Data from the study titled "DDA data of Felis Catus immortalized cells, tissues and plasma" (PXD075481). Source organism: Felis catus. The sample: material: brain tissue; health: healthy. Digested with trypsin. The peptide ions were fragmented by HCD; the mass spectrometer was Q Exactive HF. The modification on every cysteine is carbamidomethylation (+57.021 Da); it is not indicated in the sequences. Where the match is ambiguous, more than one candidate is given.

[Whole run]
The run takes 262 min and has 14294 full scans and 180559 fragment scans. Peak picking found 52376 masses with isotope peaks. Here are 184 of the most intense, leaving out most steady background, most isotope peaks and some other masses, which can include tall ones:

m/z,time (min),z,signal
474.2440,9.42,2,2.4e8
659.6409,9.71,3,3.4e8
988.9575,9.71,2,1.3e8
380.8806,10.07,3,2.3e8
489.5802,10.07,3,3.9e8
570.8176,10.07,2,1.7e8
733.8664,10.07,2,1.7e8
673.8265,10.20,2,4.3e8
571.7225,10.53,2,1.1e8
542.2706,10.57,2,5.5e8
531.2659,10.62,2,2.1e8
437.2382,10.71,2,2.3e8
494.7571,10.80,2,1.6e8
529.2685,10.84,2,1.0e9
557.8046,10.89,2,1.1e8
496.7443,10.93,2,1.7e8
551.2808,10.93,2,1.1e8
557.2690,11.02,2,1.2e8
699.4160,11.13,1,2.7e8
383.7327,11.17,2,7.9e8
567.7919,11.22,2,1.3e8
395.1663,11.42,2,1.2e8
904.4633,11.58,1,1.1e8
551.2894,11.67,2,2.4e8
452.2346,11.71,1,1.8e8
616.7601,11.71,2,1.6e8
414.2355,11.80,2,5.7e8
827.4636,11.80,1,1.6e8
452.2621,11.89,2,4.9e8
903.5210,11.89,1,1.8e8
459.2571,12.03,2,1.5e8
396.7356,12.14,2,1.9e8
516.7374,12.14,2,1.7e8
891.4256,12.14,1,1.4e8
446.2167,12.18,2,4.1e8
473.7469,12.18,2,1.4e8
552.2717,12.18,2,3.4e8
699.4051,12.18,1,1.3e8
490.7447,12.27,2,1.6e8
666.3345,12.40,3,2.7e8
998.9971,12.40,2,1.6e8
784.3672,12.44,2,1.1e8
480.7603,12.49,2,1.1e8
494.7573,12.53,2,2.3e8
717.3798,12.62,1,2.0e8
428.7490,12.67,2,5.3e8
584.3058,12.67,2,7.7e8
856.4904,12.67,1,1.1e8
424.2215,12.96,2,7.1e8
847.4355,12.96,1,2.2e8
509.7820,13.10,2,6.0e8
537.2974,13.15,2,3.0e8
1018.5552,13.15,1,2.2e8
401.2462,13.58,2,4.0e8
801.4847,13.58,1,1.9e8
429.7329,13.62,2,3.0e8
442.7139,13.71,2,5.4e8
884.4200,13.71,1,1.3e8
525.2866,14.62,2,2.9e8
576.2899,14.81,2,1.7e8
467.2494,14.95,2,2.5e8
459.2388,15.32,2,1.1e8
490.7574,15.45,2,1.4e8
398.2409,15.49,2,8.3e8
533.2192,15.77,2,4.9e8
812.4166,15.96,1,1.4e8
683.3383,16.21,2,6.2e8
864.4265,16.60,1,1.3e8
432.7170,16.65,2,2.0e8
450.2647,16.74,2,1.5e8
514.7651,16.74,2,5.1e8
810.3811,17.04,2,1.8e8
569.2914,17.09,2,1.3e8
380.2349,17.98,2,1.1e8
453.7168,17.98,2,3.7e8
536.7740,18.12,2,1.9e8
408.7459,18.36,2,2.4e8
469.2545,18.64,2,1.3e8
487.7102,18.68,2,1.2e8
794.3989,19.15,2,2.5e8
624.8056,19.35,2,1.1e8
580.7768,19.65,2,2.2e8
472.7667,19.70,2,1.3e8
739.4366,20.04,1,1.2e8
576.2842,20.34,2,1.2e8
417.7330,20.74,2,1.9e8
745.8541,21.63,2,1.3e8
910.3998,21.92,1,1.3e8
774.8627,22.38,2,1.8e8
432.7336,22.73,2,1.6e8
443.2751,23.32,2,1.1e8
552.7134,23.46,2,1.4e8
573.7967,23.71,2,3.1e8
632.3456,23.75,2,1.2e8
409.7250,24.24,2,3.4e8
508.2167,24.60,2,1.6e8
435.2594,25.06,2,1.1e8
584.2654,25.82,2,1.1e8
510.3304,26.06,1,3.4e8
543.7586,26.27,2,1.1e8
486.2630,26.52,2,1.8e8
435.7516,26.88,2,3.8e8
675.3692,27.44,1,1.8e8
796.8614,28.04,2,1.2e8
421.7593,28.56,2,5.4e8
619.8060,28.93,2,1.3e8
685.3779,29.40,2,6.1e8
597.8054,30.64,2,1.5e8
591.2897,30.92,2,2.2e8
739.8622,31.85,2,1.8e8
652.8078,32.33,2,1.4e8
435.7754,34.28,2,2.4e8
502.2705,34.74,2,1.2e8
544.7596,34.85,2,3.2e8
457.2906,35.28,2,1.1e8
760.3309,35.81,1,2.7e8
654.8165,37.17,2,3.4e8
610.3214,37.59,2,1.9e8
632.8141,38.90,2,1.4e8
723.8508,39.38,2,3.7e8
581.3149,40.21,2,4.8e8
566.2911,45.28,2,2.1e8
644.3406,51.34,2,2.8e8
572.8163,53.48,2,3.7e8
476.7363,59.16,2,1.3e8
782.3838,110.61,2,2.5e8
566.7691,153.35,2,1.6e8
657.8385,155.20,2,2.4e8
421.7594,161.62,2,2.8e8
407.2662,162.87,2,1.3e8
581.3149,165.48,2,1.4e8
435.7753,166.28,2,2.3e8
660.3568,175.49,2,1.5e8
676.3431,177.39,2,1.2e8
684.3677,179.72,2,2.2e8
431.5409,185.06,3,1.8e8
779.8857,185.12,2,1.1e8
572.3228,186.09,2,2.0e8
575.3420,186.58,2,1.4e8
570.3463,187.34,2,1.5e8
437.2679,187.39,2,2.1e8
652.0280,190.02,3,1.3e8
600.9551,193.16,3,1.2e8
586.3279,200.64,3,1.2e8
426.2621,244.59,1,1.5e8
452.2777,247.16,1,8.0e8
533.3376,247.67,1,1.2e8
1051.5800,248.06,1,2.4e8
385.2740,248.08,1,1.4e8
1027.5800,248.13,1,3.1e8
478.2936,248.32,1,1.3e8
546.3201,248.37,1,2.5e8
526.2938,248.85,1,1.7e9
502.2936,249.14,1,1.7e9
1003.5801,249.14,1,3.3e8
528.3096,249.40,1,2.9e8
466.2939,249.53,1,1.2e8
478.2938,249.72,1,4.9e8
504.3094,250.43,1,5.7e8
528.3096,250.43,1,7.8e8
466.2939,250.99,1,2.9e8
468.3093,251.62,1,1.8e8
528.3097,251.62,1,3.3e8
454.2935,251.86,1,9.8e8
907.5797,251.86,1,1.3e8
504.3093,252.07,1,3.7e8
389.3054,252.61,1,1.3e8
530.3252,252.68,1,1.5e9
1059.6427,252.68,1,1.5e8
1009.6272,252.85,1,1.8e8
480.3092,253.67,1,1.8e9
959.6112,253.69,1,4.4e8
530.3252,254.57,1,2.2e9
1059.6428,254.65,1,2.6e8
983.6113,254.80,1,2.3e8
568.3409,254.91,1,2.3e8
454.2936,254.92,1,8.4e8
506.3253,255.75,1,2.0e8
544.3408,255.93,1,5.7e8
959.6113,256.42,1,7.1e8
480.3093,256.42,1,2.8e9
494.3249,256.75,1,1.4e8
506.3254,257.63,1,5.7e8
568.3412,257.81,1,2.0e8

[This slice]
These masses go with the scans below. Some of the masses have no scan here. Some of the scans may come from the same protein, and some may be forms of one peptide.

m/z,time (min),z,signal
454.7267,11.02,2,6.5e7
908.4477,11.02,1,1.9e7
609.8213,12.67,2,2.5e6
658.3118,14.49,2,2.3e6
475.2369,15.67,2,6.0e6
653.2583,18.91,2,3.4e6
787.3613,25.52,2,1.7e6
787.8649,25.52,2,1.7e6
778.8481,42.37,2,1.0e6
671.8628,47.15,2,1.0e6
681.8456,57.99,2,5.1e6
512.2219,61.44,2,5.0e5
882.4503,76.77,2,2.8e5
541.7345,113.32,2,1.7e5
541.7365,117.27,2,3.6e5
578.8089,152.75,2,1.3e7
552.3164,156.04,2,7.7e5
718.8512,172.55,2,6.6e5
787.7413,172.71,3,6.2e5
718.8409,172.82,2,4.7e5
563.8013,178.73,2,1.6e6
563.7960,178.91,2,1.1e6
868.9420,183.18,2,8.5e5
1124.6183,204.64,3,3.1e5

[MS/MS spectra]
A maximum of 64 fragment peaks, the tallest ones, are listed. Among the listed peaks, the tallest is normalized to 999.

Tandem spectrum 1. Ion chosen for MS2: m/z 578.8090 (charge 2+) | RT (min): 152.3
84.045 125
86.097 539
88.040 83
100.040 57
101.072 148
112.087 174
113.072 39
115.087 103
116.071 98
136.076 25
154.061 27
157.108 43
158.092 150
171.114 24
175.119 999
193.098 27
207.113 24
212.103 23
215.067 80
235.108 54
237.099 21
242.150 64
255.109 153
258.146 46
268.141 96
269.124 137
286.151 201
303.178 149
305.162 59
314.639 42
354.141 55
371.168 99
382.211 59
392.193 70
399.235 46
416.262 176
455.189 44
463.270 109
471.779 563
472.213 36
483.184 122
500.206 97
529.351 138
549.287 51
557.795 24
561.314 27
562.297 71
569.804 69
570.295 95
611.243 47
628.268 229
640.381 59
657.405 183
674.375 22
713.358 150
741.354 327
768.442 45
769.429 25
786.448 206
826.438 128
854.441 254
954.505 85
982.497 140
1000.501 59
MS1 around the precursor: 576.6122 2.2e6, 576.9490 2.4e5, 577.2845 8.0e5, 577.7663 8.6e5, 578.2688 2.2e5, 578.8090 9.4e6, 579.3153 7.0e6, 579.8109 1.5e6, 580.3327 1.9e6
Fragment assignments: 175.119 y1, 86.097 immonium L/I, 741.354 b7, 854.441 b8, 786.448 y7-NH3, 286.151 y2-NH3, 416.262 y3, 112.087 immonium R-NH3, 158.092 y1-NH3, 713.358 a7, 303.178 y2, 101.072 immonium Q, 982.497 b9, 826.438 a8, 84.045 immonium Q-NH3, 570.295 precursor-NH3^2+, 954.505 a9, 569.804 precursor-H2O^2+, 242.150 internal LQ, 354.141 b3, 399.235 y3-NH3, 455.189 b4, 157.108 y1-H2O
Putative peptide: SQ(+0.98)HTKASLQR
How sure: 95%
Protein: Medium-chain specific acyl-CoA dehydrogenase, mitochondrial (ALDH1A3, A0ABI7Y1A1)

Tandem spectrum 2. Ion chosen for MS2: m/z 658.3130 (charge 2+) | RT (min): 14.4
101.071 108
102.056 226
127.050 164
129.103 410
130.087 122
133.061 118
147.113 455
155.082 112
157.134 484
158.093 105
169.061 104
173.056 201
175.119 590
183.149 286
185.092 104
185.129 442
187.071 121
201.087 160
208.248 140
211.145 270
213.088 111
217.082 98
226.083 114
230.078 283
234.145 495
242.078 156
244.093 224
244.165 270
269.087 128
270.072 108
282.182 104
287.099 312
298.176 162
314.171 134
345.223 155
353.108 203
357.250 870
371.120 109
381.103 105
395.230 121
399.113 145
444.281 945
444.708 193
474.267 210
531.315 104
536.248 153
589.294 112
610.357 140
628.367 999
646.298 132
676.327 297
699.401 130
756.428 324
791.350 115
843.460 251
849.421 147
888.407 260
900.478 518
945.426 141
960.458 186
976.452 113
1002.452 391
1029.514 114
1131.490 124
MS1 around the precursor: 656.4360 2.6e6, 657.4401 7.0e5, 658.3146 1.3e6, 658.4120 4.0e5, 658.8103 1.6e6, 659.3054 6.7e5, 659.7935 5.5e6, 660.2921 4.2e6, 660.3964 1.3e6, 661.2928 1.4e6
Fragment assignments: 175.119 y1, 157.134 a2, 185.129 b2, 1002.452 y10, 676.327 y6, 888.407 y8, 102.056 immonium E, 244.093 internal EGG, 474.267 y4, 444.708 y8^2+, 345.223 y3, 945.426 y9, 314.171 b3, 1131.490 y11, 791.350 y7, 226.083 internal EGG-H2O, 589.294 y5, 158.093 y1-NH3
Putative peptide: LAEGGPDSDEAVR
How sure: 99%
Protein: FAM234A/B beta-propeller domain-containing protein (FAM234A, A0ABI7WJ07)

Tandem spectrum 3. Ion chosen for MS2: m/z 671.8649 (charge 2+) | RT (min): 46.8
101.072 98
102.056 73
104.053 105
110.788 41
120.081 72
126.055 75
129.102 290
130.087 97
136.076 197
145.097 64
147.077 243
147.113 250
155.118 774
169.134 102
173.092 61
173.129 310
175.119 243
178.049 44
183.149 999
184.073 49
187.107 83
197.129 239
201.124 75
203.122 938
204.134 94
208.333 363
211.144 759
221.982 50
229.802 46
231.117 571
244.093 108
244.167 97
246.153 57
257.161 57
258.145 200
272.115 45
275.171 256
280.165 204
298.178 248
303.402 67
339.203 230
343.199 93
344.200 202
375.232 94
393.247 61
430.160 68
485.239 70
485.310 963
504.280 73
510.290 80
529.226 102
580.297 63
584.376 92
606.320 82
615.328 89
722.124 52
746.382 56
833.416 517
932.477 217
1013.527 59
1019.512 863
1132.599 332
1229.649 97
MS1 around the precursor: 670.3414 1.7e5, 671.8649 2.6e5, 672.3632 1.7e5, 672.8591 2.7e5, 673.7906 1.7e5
Fragment assignments: 183.149 a2, 1019.512 y9, 211.144 b2, 833.416 y7, 1132.599 y10, 298.178 internal PLS, 175.119 y1, 932.477 y8, 280.165 internal PLS-H2O, 101.072 immonium Q, 1229.649 y11, 375.232 y3, 615.328 y11^2+, 606.320 y11-H2O^2+, 504.280 y4, 102.056 immonium E, 485.239 internal NQEI, 393.247 b4-H2O, 746.382 y6
Putative peptide: IPLSVSNQEISR
How sure: 99%
Protein: Ermin (CYTIP, A0ABI7Y5G6)

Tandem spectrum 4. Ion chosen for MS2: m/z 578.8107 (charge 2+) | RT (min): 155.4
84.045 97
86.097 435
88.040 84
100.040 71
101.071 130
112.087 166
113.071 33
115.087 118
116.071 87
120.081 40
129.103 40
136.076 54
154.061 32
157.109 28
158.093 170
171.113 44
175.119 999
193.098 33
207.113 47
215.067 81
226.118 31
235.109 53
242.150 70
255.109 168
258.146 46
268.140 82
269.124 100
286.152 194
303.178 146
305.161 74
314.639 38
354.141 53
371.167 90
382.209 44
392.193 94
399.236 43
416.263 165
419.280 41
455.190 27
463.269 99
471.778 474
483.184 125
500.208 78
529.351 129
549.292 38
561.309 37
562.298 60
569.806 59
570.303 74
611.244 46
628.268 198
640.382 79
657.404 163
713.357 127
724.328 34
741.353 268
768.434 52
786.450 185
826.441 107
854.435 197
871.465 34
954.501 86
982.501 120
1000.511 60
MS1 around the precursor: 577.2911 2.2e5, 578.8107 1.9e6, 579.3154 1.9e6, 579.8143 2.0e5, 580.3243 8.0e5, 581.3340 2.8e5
The same precursor as scan 1, but 3 min later. Recurring here: that scan's b3, b4, b7, b8, b9, y1, y2 and y3.
Fragment assignments: 175.119 y1, 86.097 immonium L/I, 741.353 b7, 854.435 b8, 286.152 y2-NH3, 786.450 y7-NH3, 158.093 y1-NH3, 112.087 immonium R-NH3, 416.263 y3, 303.178 y2, 101.071 immonium Q, 713.357 a7, 982.501 b9, 826.441 a8, 84.045 immonium Q-NH3, 954.501 a9, 570.303 precursor-H2O^2+ isotope, 242.150 internal LQ, 569.806 precursor-H2O^2+, 354.141 b3, 399.236 y3-NH3, 724.328 b7-NH3, 157.109 y1-H2O, 455.190 b4
Putative peptide: SQ(+0.98)HTKASLQR
How sure: 95%
Protein: Medium-chain specific acyl-CoA dehydrogenase, mitochondrial (ALDH1A3, A0ABI7Y1A1)

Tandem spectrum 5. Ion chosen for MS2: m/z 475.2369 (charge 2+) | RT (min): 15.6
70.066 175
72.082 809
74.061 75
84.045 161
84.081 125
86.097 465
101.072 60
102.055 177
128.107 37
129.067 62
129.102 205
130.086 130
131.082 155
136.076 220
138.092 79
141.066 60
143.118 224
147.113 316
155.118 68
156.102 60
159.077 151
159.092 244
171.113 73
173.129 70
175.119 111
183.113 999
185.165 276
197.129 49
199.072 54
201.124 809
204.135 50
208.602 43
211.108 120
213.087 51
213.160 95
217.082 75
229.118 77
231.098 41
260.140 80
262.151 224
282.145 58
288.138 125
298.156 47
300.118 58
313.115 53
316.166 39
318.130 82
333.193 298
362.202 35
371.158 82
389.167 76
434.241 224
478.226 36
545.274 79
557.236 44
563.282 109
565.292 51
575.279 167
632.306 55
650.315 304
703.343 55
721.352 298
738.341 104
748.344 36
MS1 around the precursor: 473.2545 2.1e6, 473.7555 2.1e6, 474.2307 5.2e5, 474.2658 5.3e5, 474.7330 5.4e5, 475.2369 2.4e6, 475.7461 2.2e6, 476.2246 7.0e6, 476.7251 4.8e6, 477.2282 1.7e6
Fragment assignments: 72.082 immonium V, 201.124 a2, 147.113 y1, 650.315 y5, 721.352 y6, 333.193 y2, 159.092 immonium W, 143.118 internal VA-CO, 434.241 y3, 129.102 y1-H2O, 102.055 a1, 84.045 immonium E-H2O, 131.082 internal AS-CO, 159.077 internal AS, 130.086 y1-NH3, 84.081 immonium K-NH3, 211.108 b2-H2O, 563.282 y4, 318.130 internal SET, 545.274 y4-H2O, 229.118 b2, 389.167 internal ASET, 74.061 immonium T, 217.082 internal SE, 171.113 internal VA, 141.066 internal AS-H2O, 282.145 y4^2+, 300.118 internal SET-H2O, 632.306 y5-H2O, 703.343 y6-H2O, 199.072 internal SE-H2O, 213.087 internal ET-H2O, 231.098 internal ET, 316.166 y2-NH3
Putative peptide: EVASETWK
How sure: 95%
Protein: Neural cell adhesion molecule 2 (NCAM2, A0ABI7WEP8)

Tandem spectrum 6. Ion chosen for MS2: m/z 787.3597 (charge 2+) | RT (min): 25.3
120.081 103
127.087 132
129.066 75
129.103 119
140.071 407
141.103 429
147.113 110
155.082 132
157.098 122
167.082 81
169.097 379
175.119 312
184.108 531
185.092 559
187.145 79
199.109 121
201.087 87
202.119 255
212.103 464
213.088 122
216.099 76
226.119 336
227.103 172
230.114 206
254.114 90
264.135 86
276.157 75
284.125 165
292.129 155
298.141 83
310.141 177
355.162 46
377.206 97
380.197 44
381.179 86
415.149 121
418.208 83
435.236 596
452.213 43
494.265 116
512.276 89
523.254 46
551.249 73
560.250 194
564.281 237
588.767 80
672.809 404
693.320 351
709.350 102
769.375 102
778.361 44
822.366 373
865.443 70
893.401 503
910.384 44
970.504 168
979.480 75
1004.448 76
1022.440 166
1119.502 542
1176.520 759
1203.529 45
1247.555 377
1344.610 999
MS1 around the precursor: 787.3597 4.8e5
Fragment assignments: 1344.610 y12, 1176.520 y10, 435.236 y3, 1119.502 y9, 893.401 y7, 212.103 b2-H2O, 141.103 internal PA-CO, 672.809 y12^2+, 169.097 internal PA, 1247.555 y11, 822.366 y6, 693.320 y5, 226.119 internal PAG, 175.119 y1, 202.119 a2, 564.281 y4, 230.114 b2, 560.250 y9^2+, 310.141 b3-NH3, 227.103 internal PE, 1022.440 y8, 284.125 internal GPE, 127.087 internal GP-CO, 155.082 internal GP, 213.088 b2-NH3, 199.109 internal TP, 201.087 internal EA, 381.179 b4-NH3, 298.141 internal PEA, 418.208 y3-NH3, 588.767 y10^2+, 129.066 internal AG, 551.249 y9-H2O^2+, 523.254 internal PAGPEA, 355.162 internal AGPE, 380.197 b4-H2O, 778.361 precursor-H2O^2+, 452.213 internal PAGPE
Putative peptide: QTPAGPEAEEEPYR
How sure: 99%
Protein: Metaxin-1 (A0ABI7X0A5)

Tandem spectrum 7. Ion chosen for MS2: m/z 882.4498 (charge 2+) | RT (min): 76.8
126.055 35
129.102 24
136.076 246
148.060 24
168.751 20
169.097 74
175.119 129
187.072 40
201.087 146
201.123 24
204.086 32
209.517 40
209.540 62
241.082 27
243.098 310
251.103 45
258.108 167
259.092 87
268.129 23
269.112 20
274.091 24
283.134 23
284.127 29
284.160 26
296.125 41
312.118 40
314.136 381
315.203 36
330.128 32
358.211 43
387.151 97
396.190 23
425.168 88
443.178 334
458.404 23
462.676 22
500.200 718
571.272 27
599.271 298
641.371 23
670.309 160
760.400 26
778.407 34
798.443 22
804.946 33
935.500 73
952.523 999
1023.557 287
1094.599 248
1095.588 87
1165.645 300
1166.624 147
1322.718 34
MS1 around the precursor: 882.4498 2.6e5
Fragment assignments: 952.523 y10, 500.200 b5, 314.136 b3, 443.178 b4, 243.098 b2, 1165.645 y13, 599.271 b6, 1023.557 y11, 1094.599 y12, 258.108 internal AEG, 670.309 b7, 201.087 internal EA, 175.119 y1, 387.151 internal EAEG, 425.168 b4-H2O, 169.097 internal AP, 935.500 y10-NH3, 296.125 b3-H2O, 312.118 internal EAE-H2O, 187.072 internal EG, 330.128 internal EAE, 571.272 a6, 798.443 y8
Putative peptide: (+42.01)-AEAEGVAAAPGPASGPTLR
How sure: 99%
Protein: RETREG1-3/ARL6IP-like N-terminal reticulon-homology domain-containing protein (RETREG3, A0ABI7X5F5)

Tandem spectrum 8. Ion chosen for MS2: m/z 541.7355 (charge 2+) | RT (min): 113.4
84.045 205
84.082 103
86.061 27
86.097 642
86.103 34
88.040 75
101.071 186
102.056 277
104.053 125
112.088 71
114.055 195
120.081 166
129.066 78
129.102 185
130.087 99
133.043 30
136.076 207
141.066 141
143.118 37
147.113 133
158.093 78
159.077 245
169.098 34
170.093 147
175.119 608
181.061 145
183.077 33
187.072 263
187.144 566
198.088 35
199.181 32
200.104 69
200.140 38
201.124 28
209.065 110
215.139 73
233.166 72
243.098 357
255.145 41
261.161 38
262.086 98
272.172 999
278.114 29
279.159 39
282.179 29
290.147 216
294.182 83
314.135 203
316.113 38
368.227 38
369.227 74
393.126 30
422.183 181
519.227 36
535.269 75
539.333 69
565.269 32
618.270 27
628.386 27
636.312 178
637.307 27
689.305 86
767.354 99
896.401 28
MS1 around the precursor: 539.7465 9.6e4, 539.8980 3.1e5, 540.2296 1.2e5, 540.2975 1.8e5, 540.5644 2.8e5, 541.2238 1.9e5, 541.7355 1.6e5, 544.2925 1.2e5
Fragment assignments: 86.097 immonium L/I, 175.119 y1, 102.056 immonium E, 187.072 b2, 159.077 a2, 84.045 immonium E-H2O, 422.183 y3, 636.312 y5, 104.053 immonium M, 767.354 y6, 158.093 y1-NH3, 535.269 y4, 112.088 immonium R-NH3, 316.113 b3, 133.043 immonium C(cam), 896.401 y7
Putative peptide: GEEMTLSCR
How sure: 99%
Protein: Neural cell adhesion molecule 2 (NCAM2, A0ABI7WEP8)

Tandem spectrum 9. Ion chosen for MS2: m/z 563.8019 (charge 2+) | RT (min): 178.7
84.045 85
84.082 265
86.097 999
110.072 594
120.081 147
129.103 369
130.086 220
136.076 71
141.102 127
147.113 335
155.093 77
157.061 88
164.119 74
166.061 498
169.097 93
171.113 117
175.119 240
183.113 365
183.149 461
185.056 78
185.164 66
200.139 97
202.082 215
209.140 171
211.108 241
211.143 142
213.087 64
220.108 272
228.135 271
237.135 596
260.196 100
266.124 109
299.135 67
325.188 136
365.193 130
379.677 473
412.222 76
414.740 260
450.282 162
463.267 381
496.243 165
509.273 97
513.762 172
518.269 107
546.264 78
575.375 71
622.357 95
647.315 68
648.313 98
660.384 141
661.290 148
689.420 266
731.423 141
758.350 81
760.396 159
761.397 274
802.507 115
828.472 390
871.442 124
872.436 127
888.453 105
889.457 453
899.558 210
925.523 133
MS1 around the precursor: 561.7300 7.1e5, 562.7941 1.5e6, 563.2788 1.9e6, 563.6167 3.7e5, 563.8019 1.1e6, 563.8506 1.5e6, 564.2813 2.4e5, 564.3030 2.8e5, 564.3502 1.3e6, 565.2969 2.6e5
Fragment assignments: 86.097 immonium L/I, 828.472 y7, 463.267 y8^2+, 414.740 y7^2+, 175.119 y1, 202.082 b2, 660.384 y5, 731.423 y6, 925.523 y8, 185.056 b2-NH3, 299.135 b3
Putative peptide: SNPPASVLWR
How sure: 99%
Protein: Neural cell adhesion molecule 2 (NCAM2, A0ABI7WEP8)
Apparently also in the isolation window: LNPINTTLLK, 2+, precursor 563.85. Ions: 147.113 y1, 228.135 b2, 260.196 y2, 325.188 b3, 575.375 y5, 689.420 y6, 802.507 y7, 899.558 y8

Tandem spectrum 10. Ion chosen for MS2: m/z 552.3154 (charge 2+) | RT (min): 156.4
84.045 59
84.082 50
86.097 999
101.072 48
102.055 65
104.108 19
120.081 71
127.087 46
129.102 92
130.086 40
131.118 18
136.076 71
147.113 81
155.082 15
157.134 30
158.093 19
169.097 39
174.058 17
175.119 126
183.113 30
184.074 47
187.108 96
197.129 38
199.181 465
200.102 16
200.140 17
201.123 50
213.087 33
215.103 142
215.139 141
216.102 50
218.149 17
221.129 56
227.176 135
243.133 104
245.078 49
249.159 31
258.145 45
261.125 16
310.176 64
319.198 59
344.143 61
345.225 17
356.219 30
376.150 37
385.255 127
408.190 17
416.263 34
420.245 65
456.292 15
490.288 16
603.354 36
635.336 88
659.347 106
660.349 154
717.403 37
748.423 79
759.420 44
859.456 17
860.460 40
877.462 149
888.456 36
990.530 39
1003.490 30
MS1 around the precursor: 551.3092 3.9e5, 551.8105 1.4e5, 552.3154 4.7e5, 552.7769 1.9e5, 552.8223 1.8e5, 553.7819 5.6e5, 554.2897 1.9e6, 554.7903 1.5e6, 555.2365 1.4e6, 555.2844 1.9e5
Fragment assignments: 86.097 immonium L/I, 199.181 a2, 877.462 y8, 215.139 internal IE-CO, 227.176 b2, 243.133 internal IE, 129.102 y1-H2O, 635.336 y6, 147.113 y1, 748.423 y7, 420.245 y4, 102.055 immonium E, 319.198 y3, 84.045 immonium E-H2O, 201.123 y2-NH3, 84.082 immonium K-NH3, 101.072 immonium Q, 130.086 y1-NH3, 356.219 b3, 200.140 y2-H2O, 859.456 y8-H2O, 218.149 y2
Putative peptide: IIELSQTTAK
How sure: 99%
Protein: Neural cell adhesion molecule 2 (NCAM2, A0ABI7WEP8)

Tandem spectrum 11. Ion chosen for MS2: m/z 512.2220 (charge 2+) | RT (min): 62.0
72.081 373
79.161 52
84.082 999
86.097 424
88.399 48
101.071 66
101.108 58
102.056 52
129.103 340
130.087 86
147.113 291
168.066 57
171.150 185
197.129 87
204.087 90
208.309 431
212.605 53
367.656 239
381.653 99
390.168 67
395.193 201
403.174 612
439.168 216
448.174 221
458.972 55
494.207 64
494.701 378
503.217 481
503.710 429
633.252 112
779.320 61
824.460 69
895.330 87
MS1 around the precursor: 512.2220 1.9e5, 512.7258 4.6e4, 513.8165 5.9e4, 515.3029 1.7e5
Fragment assignments: none made
Putative peptide: no confident match

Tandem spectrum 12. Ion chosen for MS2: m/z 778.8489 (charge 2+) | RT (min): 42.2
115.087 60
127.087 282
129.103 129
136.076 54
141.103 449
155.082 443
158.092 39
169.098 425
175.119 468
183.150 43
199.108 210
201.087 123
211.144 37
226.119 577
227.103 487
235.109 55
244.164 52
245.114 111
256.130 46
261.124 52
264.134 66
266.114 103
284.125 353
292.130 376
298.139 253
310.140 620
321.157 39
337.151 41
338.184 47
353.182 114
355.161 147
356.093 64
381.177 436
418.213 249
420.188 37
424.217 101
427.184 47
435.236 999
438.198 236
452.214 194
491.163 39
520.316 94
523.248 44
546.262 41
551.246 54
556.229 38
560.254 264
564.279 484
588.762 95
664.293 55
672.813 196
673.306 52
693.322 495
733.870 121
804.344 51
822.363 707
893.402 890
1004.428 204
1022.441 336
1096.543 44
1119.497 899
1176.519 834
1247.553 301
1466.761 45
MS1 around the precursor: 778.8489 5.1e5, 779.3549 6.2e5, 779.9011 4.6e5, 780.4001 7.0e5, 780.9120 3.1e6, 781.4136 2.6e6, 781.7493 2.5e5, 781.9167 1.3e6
Against scan 6, the neutral mass is about 17.02 Da lighter. The peaks in common include scan 6's y7, y8, y9, y9^2+, y10, y10^2+, y11 and y12^2+.
Fragment assignments: 435.236 y3, 1119.497 y9, 893.402 y7, 1176.519 y10, 822.363 y6, 310.140 b3, 226.119 internal PAG, 693.322 y5, 227.103 internal PE, 564.279 y4, 175.119 y1, 141.103 internal PA-CO, 155.082 internal GP, 381.177 b4, 169.098 internal PA, 292.130 b3-H2O, 284.125 internal GPE, 1022.441 y8, 1247.553 y11, 127.087 internal GP-CO, 560.254 y9^2+, 298.139 internal PEA, 418.213 y3-NH3, 438.198 b5, 199.108 internal TP, 1004.428 y8-H2O, 672.813 y12^2+, 452.214 internal PAGPE, 355.161 internal AGPE, 201.087 internal EA, 353.182 a4, 266.114 internal GPE-H2O, 588.762 y10^2+, 664.293 b7, 136.076 immonium Y, 551.246 y9-H2O^2+, 261.124 internal PY, 427.184 internal PEAE, 338.184 y2, 523.248 internal PAGPEA, 546.262 y4-H2O, 158.092 y1-NH3, 321.157 y2-NH3, 556.229 internal PEAEE, 420.188 b5-H2O
Putative peptide: (-17.03)-QTPAGPEAEEEPYR
How sure: 99%
Protein: Metaxin-1 (A0ABI7X0A5)

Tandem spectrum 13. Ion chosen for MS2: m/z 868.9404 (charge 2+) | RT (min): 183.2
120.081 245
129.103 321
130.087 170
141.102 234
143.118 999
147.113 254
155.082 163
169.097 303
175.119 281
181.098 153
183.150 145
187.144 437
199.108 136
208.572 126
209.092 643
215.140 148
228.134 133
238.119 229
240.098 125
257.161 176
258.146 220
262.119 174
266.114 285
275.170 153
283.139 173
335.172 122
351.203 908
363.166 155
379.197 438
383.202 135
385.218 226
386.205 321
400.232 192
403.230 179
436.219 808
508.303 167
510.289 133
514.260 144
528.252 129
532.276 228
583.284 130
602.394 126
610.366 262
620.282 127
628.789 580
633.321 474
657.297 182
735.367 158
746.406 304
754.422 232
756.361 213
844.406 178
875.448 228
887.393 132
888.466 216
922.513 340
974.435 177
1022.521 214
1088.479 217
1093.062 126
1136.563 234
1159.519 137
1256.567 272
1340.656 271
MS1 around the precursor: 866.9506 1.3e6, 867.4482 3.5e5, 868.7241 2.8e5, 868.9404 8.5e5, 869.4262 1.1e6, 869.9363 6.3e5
Fragment assignments: 436.219 b5-H2O, 209.092 b2-H2O, 633.321 y5, 379.197 b4-H2O, 386.205 y3-NH3, 129.103 y1-H2O, 746.406 y6, 266.114 b3-H2O, 1340.656 y11, 147.113 y1, 120.081 immonium F, 1136.563 y9, 875.448 y7, 532.276 y4, 385.218 y3-H2O, 258.146 y2-NH3, 1022.521 y8, 403.230 y3, 844.406 b8-H2O, 974.435 b9-NH3, 257.161 y2-H2O, 130.087 y1-NH3, 275.170 y2, 514.260 y4-H2O, 199.108 a2, 228.134 internal GLG, 583.284 b6-H2O
Putative peptide: EPGLGFNFELTEQQK
How sure: 99%
Protein: Medium-chain specific acyl-CoA dehydrogenase, mitochondrial (ALDH1A3, A0ABI7Y1A1)

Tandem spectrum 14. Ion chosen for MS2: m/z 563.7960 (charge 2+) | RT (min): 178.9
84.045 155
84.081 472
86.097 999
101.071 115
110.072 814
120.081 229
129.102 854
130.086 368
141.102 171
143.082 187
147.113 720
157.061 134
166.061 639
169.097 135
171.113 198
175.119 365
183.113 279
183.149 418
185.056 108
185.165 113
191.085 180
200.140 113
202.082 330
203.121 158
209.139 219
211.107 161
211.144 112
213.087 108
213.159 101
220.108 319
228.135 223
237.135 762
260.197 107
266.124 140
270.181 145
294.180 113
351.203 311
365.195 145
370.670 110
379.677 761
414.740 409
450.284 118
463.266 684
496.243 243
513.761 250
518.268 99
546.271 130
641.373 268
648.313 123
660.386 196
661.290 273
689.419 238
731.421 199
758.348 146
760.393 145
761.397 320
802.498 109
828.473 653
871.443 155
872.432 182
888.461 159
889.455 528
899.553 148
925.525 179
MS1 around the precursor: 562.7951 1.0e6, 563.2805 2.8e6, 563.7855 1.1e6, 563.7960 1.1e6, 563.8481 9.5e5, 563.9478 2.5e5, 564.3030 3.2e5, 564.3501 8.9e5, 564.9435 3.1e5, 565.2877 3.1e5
Same precursor as scan 9 and at about the same time. The peaks in common include that scan's b2, y1, y5, y6, y7, y7^2+, y8 and y8^2+.
Fragment assignments: 86.097 immonium L/I, 463.266 y8^2+, 828.473 y7, 414.740 y7^2+, 175.119 y1, 202.082 b2, 731.421 y6, 660.386 y5, 925.525 y8, 185.056 b2-NH3
Putative peptide: SNPPASVLWR
How sure: 90%
Protein: Neural cell adhesion molecule 2 (NCAM2, A0ABI7WEP8)

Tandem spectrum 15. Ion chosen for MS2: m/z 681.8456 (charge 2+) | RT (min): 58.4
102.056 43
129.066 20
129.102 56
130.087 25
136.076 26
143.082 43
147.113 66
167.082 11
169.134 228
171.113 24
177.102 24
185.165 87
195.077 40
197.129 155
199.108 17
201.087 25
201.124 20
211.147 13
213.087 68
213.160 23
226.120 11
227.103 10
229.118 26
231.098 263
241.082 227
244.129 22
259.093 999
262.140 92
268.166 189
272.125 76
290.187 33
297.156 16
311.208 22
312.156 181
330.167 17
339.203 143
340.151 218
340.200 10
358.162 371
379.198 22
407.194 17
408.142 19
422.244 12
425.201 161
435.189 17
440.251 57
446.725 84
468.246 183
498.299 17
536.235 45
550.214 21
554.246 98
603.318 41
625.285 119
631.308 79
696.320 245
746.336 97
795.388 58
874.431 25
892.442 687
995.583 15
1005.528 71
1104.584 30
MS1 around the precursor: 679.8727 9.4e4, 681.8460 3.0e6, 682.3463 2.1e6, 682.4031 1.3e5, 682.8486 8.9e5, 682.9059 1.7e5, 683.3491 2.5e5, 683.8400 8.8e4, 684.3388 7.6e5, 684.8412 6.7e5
Fragment assignments: 259.093 b2, 892.442 y8, 358.162 b3, 231.098 a2, 696.320 y6, 169.134 internal PV-CO, 241.082 b2-H2O, 340.151 b3-H2O, 268.166 internal PVA, 468.246 internal PVAAE, 425.201 y3, 197.129 internal PV, 339.203 internal PVAA, 625.285 y5, 554.246 y4, 262.140 y2, 185.165 internal VI-CO, 446.725 y8^2+, 631.308 internal PVAAEY, 272.125 internal AAE, 1005.528 y9, 147.113 y1, 795.388 y7, 129.102 y1-H2O, 536.235 y4-H2O, 143.082 internal AA, 102.056 a1, 136.076 immonium Y, 229.118 internal EV, 201.087 internal AE, 130.087 y1-NH3, 874.431 y8-H2O, 171.113 internal VA, 213.160 internal VI, 244.129 y2-H2O, 201.124 internal EV-CO, 408.142 internal EYD, 435.189 internal AAEY, 407.194 y3-H2O, 330.167 a3
Putative peptide: EEVIPVAAEYDK
How sure: 99%
Protein: Medium-chain specific acyl-CoA dehydrogenase, mitochondrial (ALDH1A3, A0ABI7Y1A1)

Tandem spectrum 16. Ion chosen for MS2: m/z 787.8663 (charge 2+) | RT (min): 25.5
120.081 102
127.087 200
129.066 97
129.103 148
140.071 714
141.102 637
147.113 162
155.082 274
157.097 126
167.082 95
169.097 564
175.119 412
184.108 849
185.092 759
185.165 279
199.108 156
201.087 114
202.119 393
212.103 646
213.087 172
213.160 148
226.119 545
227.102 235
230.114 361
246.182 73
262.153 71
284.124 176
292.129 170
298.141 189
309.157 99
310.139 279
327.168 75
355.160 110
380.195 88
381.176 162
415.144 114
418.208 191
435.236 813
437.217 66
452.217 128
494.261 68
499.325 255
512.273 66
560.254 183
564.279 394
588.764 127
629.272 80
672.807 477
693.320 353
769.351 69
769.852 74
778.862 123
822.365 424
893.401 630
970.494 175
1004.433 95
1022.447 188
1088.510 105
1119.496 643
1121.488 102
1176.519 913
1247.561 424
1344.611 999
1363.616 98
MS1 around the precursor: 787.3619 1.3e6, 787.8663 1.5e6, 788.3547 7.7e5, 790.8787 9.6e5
Fragment assignments: 1344.611 y12, 1176.519 y10, 435.236 y3, 212.103 b2-H2O, 1119.496 y9, 141.102 internal PA-CO, 893.401 y7, 169.097 internal PA, 226.119 internal PAG, 672.807 y12^2+, 822.365 y6, 1247.561 y11, 175.119 y1, 564.279 y4, 202.119 a2, 230.114 b2, 693.320 y5, 310.139 b3-NH3, 155.082 internal GP, 227.102 internal PE, 127.087 internal GP-CO, 418.208 y3-NH3, 298.141 internal PEA, 1022.447 y8, 560.254 y9^2+, 284.124 internal GPE, 213.087 b2-NH3, 381.176 b4-NH3, 199.108 internal TP, 452.217 internal PAGPE, 588.764 y10^2+, 201.087 internal EA, 355.160 internal AGPE, 1121.488 b11-H2O, 309.157 b3-H2O, 129.066 internal AG, 1004.433 y8-H2O, 380.195 b4-H2O, 327.168 b3, 437.217 b5-H2O
Putative peptide: QTPAGPEAEEEPYR picked at isotope +1
How sure: 99%
Protein: Metaxin-1 (A0ABI7X0A5)

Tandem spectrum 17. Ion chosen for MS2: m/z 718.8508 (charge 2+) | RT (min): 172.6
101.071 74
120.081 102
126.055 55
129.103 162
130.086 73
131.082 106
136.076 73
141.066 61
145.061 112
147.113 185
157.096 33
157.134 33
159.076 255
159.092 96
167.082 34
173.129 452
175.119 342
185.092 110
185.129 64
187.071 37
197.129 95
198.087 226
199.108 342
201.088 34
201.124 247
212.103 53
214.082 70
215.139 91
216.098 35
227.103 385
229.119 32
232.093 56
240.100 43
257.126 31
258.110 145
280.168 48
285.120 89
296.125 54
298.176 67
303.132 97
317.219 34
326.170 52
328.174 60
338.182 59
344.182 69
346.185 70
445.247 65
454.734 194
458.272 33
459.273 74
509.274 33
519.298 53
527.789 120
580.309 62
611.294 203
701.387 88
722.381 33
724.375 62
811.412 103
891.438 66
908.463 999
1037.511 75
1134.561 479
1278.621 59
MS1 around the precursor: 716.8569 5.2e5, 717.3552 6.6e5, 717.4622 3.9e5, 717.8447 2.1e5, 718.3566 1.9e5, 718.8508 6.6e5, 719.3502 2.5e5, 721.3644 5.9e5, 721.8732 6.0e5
Fragment assignments: 908.463 y7, 1134.561 y9, 173.129 internal SI-CO, 227.103 internal PE, 175.119 y1, 199.108 internal PE-CO, 159.076 b2, 201.124 internal SI, 198.087 b3-H2O, 611.294 y4, 454.734 y7^2+, 145.061 internal SG, 185.092 internal SP, 131.082 a2, 811.412 y6, 303.132 b4, 159.092 immonium W, 285.120 b4-H2O, 1037.511 y8, 136.076 immonium Y, 214.082 internal SGS-H2O, 298.176 internal PSI, 891.438 y7-NH3, 724.375 y5, 141.066 b2-H2O, 338.182 y2, 1278.621 y11, 232.093 internal SGS, 280.168 internal PSI-H2O, 216.098 b3, 167.082 internal SP-H2O, 157.096 internal SP-CO
Putative peptide: ASGSPEPSISWYR
How sure: 99%
Protein: Neural cell adhesion molecule 2 (NCAM2, A0ABI7WEP8)

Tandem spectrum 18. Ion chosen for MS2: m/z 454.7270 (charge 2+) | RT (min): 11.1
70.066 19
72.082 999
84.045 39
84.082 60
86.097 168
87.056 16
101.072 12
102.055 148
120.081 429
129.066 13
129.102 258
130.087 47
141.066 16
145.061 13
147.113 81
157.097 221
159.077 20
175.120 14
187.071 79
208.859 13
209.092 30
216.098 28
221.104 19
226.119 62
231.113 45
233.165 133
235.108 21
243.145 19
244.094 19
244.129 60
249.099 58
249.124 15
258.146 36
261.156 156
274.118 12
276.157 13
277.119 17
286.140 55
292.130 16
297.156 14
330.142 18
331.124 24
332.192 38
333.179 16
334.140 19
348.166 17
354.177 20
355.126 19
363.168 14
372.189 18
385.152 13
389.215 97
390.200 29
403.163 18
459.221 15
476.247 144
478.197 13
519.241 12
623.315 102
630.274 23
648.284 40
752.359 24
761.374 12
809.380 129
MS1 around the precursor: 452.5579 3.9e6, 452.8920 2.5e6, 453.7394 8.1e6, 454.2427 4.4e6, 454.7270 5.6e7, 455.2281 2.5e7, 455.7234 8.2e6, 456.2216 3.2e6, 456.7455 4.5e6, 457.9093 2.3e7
Fragment assignments: 120.081 immonium F, 129.102 y1-H2O, 86.097 immonium L/I, 261.156 b2, 102.055 immonium E, 233.165 a2, 147.113 y1, 84.082 immonium K-NH3, 130.087 y1-NH3, 648.284 y5, 84.045 immonium E-H2O, 258.146 y2-H2O, 390.200 b3, 630.274 y5-H2O, 243.145 b2-H2O, 372.189 b3-H2O, 87.056 immonium N, 276.157 y2, 761.374 y6, 519.241 b4
Putative peptide: FIEENEK
How sure: 99%
Protein: Neural cell adhesion molecule 2 (NCAM2, A0ABI7WEP8)

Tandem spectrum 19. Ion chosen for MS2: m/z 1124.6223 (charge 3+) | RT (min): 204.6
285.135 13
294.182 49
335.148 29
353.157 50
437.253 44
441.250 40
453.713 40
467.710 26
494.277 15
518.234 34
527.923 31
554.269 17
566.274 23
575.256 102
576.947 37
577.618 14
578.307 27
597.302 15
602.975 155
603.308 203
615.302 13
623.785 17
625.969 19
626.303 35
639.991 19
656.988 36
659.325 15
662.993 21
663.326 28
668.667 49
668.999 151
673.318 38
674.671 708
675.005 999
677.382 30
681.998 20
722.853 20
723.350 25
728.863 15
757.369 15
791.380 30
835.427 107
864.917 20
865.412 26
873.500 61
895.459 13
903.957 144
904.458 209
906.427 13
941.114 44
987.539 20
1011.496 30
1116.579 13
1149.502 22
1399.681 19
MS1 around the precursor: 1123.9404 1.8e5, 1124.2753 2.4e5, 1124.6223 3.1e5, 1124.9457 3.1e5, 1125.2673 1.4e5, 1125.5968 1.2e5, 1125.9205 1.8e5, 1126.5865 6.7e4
Fragment assignments: none made
Putative peptide: not identified

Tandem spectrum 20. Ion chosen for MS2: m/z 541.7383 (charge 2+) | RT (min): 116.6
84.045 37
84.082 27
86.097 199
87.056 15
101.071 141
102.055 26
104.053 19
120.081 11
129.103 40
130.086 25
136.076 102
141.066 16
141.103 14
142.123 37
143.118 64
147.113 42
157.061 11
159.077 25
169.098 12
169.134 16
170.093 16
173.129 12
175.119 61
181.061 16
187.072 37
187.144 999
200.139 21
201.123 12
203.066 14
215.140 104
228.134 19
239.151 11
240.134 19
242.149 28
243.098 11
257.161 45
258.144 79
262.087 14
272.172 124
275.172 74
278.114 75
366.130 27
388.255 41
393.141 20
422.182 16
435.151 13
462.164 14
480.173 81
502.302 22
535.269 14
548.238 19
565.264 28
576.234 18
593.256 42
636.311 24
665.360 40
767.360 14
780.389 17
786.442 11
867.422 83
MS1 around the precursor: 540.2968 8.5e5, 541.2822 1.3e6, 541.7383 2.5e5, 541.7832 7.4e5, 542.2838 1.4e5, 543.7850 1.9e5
The same precursor as scan 8, but 3 min later. The peaks in common include that scan's b2, y1, y3, y4, y5 and y6.
Fragment assignments: 86.097 immonium L/I, 175.119 y1, 187.072 b2, 84.045 immonium E-H2O, 102.055 immonium E, 159.077 a2, 636.311 y5, 104.053 immonium M, 422.182 y3, 767.360 y6, 535.269 y4
Putative peptide: GEEMTLSCR
How sure: 90%
Protein: Neural cell adhesion molecule 2 (NCAM2, A0ABI7WEP8)

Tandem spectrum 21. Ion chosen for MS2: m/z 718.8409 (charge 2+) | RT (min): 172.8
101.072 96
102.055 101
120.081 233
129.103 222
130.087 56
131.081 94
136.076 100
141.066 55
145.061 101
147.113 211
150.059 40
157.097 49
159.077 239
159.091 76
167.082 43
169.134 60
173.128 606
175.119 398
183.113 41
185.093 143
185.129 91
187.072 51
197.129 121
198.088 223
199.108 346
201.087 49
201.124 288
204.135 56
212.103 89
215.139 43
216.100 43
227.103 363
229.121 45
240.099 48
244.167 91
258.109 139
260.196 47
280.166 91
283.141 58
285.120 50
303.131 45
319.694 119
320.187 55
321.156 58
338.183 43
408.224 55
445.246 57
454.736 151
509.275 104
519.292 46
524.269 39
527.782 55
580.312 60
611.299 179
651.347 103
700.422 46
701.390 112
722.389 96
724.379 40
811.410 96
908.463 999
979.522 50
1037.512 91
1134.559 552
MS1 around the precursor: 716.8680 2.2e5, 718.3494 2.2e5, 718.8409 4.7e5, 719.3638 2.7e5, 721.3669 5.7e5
Same precursor as scan 17 and at about the same time. Shared peaks include that scan's y2, y4, y5, y6, y7, y7^2+, y8 and y9.
Fragment assignments: 908.463 y7, 173.128 internal SI-CO, 1134.559 y9, 175.119 y1, 227.103 internal PE, 199.108 internal PE-CO, 201.124 internal SI, 159.077 b2, 198.088 b3-H2O, 611.299 y4, 454.736 y7^2+, 185.093 internal SP, 145.061 internal SG, 102.055 immonium E, 136.076 immonium Y, 811.410 y6, 131.081 a2, 1037.512 y8, 159.091 immonium W, 321.156 y2-NH3, 141.066 b2-H2O, 285.120 b4-H2O, 157.097 internal SP-CO, 303.131 b4, 216.100 b3, 338.183 y2, 167.082 internal SP-H2O, 183.113 internal SI-H2O, 724.379 y5, 524.269 internal PEPSI
Putative peptide: ASGSPEPSISWYR
How sure: 99%
Protein: Neural cell adhesion molecule 2 (NCAM2, A0ABI7WEP8)

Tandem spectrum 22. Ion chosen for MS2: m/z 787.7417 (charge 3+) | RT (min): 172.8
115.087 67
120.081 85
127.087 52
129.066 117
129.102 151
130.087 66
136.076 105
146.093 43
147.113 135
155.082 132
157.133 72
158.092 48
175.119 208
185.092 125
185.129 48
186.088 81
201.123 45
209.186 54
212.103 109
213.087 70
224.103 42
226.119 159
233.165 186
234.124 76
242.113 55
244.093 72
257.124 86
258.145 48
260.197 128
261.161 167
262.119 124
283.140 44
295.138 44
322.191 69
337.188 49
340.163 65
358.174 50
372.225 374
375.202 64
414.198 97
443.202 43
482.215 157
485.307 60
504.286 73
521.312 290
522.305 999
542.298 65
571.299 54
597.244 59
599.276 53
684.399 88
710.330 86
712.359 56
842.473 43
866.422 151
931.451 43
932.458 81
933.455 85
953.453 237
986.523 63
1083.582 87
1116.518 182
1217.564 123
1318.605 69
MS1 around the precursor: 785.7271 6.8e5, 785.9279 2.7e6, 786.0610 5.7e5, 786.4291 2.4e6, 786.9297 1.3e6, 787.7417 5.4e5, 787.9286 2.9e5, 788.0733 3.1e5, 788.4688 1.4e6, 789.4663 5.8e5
Fragment assignments: 372.225 y3, 129.102 y1-H2O, 147.113 y1, 129.066 b2, 684.399 y6, 1083.582 y11, 186.088 b3, 130.087 y1-NH3, 340.163 b5, 542.298 y11^2+, 986.523 y10, 485.307 y4, 158.092 a3, 258.145 y2-NH3, 283.140 b4, 842.473 y8
Putative peptide: GAGPGPSLLDNAIDPGSSAAQLPQK
How sure: 90%
Protein: Syndecan (SDC3, A0ABI7YHB5)
Apparently also in the isolation window: AGQTTYSGVIDCFR, 2+, precursor 787.87. Ions: 175.119 y1, 257.124 b3, 322.191 y2, 358.174 b4, 482.215 y3, 597.244 y4, 710.330 y5, 866.422 y7, 953.453 y8, 1116.518 y9, 1217.564 y10, 1318.605 y11

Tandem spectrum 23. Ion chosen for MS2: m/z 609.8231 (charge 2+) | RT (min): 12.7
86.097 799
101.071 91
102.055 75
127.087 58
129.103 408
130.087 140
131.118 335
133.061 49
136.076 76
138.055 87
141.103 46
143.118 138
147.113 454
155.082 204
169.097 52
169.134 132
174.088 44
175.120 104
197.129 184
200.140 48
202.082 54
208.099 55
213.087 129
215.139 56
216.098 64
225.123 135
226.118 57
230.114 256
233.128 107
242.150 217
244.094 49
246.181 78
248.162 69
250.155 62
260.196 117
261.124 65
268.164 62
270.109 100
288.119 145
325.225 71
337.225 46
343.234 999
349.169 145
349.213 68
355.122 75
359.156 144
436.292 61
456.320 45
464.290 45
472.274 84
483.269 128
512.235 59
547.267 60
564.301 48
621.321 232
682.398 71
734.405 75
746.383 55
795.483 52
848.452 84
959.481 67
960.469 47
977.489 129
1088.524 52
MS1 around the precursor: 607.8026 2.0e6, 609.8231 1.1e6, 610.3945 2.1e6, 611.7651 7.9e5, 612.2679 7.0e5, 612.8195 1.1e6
Fragment assignments: 86.097 immonium L/I, 147.113 y1, 129.103 y1-H2O, 621.321 y6, 242.150 b2, 130.087 y1-NH3, 225.123 b2-NH3, 977.489 y9, 101.071 immonium Q, 848.452 y8, 734.405 y7, 102.055 immonium E, 248.162 y2, 349.213 y3, 959.481 y9-H2O, 547.267 y5-NH3, 1088.524 y10-NH3, 564.301 y5, 960.469 y9-NH3
Putative peptide: LQENLGSQTTK
How sure: 99%
Protein: FAM234A/B beta-propeller domain-containing protein (FAM234A, A0ABI7WJ07)

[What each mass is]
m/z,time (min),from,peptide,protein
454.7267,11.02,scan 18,FIEENEK,NCAM2
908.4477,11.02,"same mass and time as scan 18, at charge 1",FIEENEK,NCAM2
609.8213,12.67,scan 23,LQENLGSQTTK,FAM234A
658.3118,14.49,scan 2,LAEGGPDSDEAVR,FAM234A
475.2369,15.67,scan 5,EVASETWK,NCAM2
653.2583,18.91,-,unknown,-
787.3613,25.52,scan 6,QTPAGPEAEEEPYR,Metaxin-1 (A0ABI7X0A5)
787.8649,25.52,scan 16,QTPAGPEAEEEPYR picked at isotope +1,Metaxin-1 (A0ABI7X0A5)
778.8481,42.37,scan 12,(-17.03)-QTPAGPEAEEEPYR,Metaxin-1 (A0ABI7X0A5)
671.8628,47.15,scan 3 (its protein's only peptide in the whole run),IPLSVSNQEISR,CYTIP (rests on one peptide)
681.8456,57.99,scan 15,EEVIPVAAEYDK,ALDH1A3
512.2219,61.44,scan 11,unknown,-
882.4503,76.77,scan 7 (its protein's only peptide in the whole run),(+42.01)-AEAEGVAAAPGPASGPTLR,RETREG3 (rests on one peptide)
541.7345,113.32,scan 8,GEEMTLSCR,NCAM2
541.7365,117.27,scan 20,GEEMTLSCR,NCAM2
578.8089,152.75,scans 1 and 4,SQ(+0.98)HTKASLQR,ALDH1A3
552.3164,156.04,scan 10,IIELSQTTAK,NCAM2
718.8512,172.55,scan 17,ASGSPEPSISWYR,NCAM2
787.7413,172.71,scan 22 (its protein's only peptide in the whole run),GAGPGPSLLDNAIDPGSSAAQLPQK,SDC3 (rests on one peptide)
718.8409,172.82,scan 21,ASGSPEPSISWYR,NCAM2
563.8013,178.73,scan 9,SNPPASVLWR,NCAM2
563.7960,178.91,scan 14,SNPPASVLWR,NCAM2
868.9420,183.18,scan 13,EPGLGFNFELTEQQK,ALDH1A3
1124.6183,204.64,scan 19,unknown,-

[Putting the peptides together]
- Scans 1, 4, 13 and 15: 3 peptides of Medium-chain specific acyl-CoA dehydrogenase, mitochondrial (ALDH1A3, A0ABI7Y1A1). These scans cover residues 82-106 and 118-129 of its 481 residues.
- Scans 2 and 23: 2 peptides of FAM234A/B beta-propeller domain-containing protein (FAM234A, A0ABI7WJ07). These scans cover residues 21-31 and 530-542 of its 554 residues.
- Scans 5, 8, 9, 10, 14, 17, 18, 20 and 21: 6 peptides of Neural cell adhesion molecule 2 (NCAM2, A0ABI7WEP8). These scans cover residues 238-259, 263-269, 439-448, 517-526 and 549-556 of its 850 residues.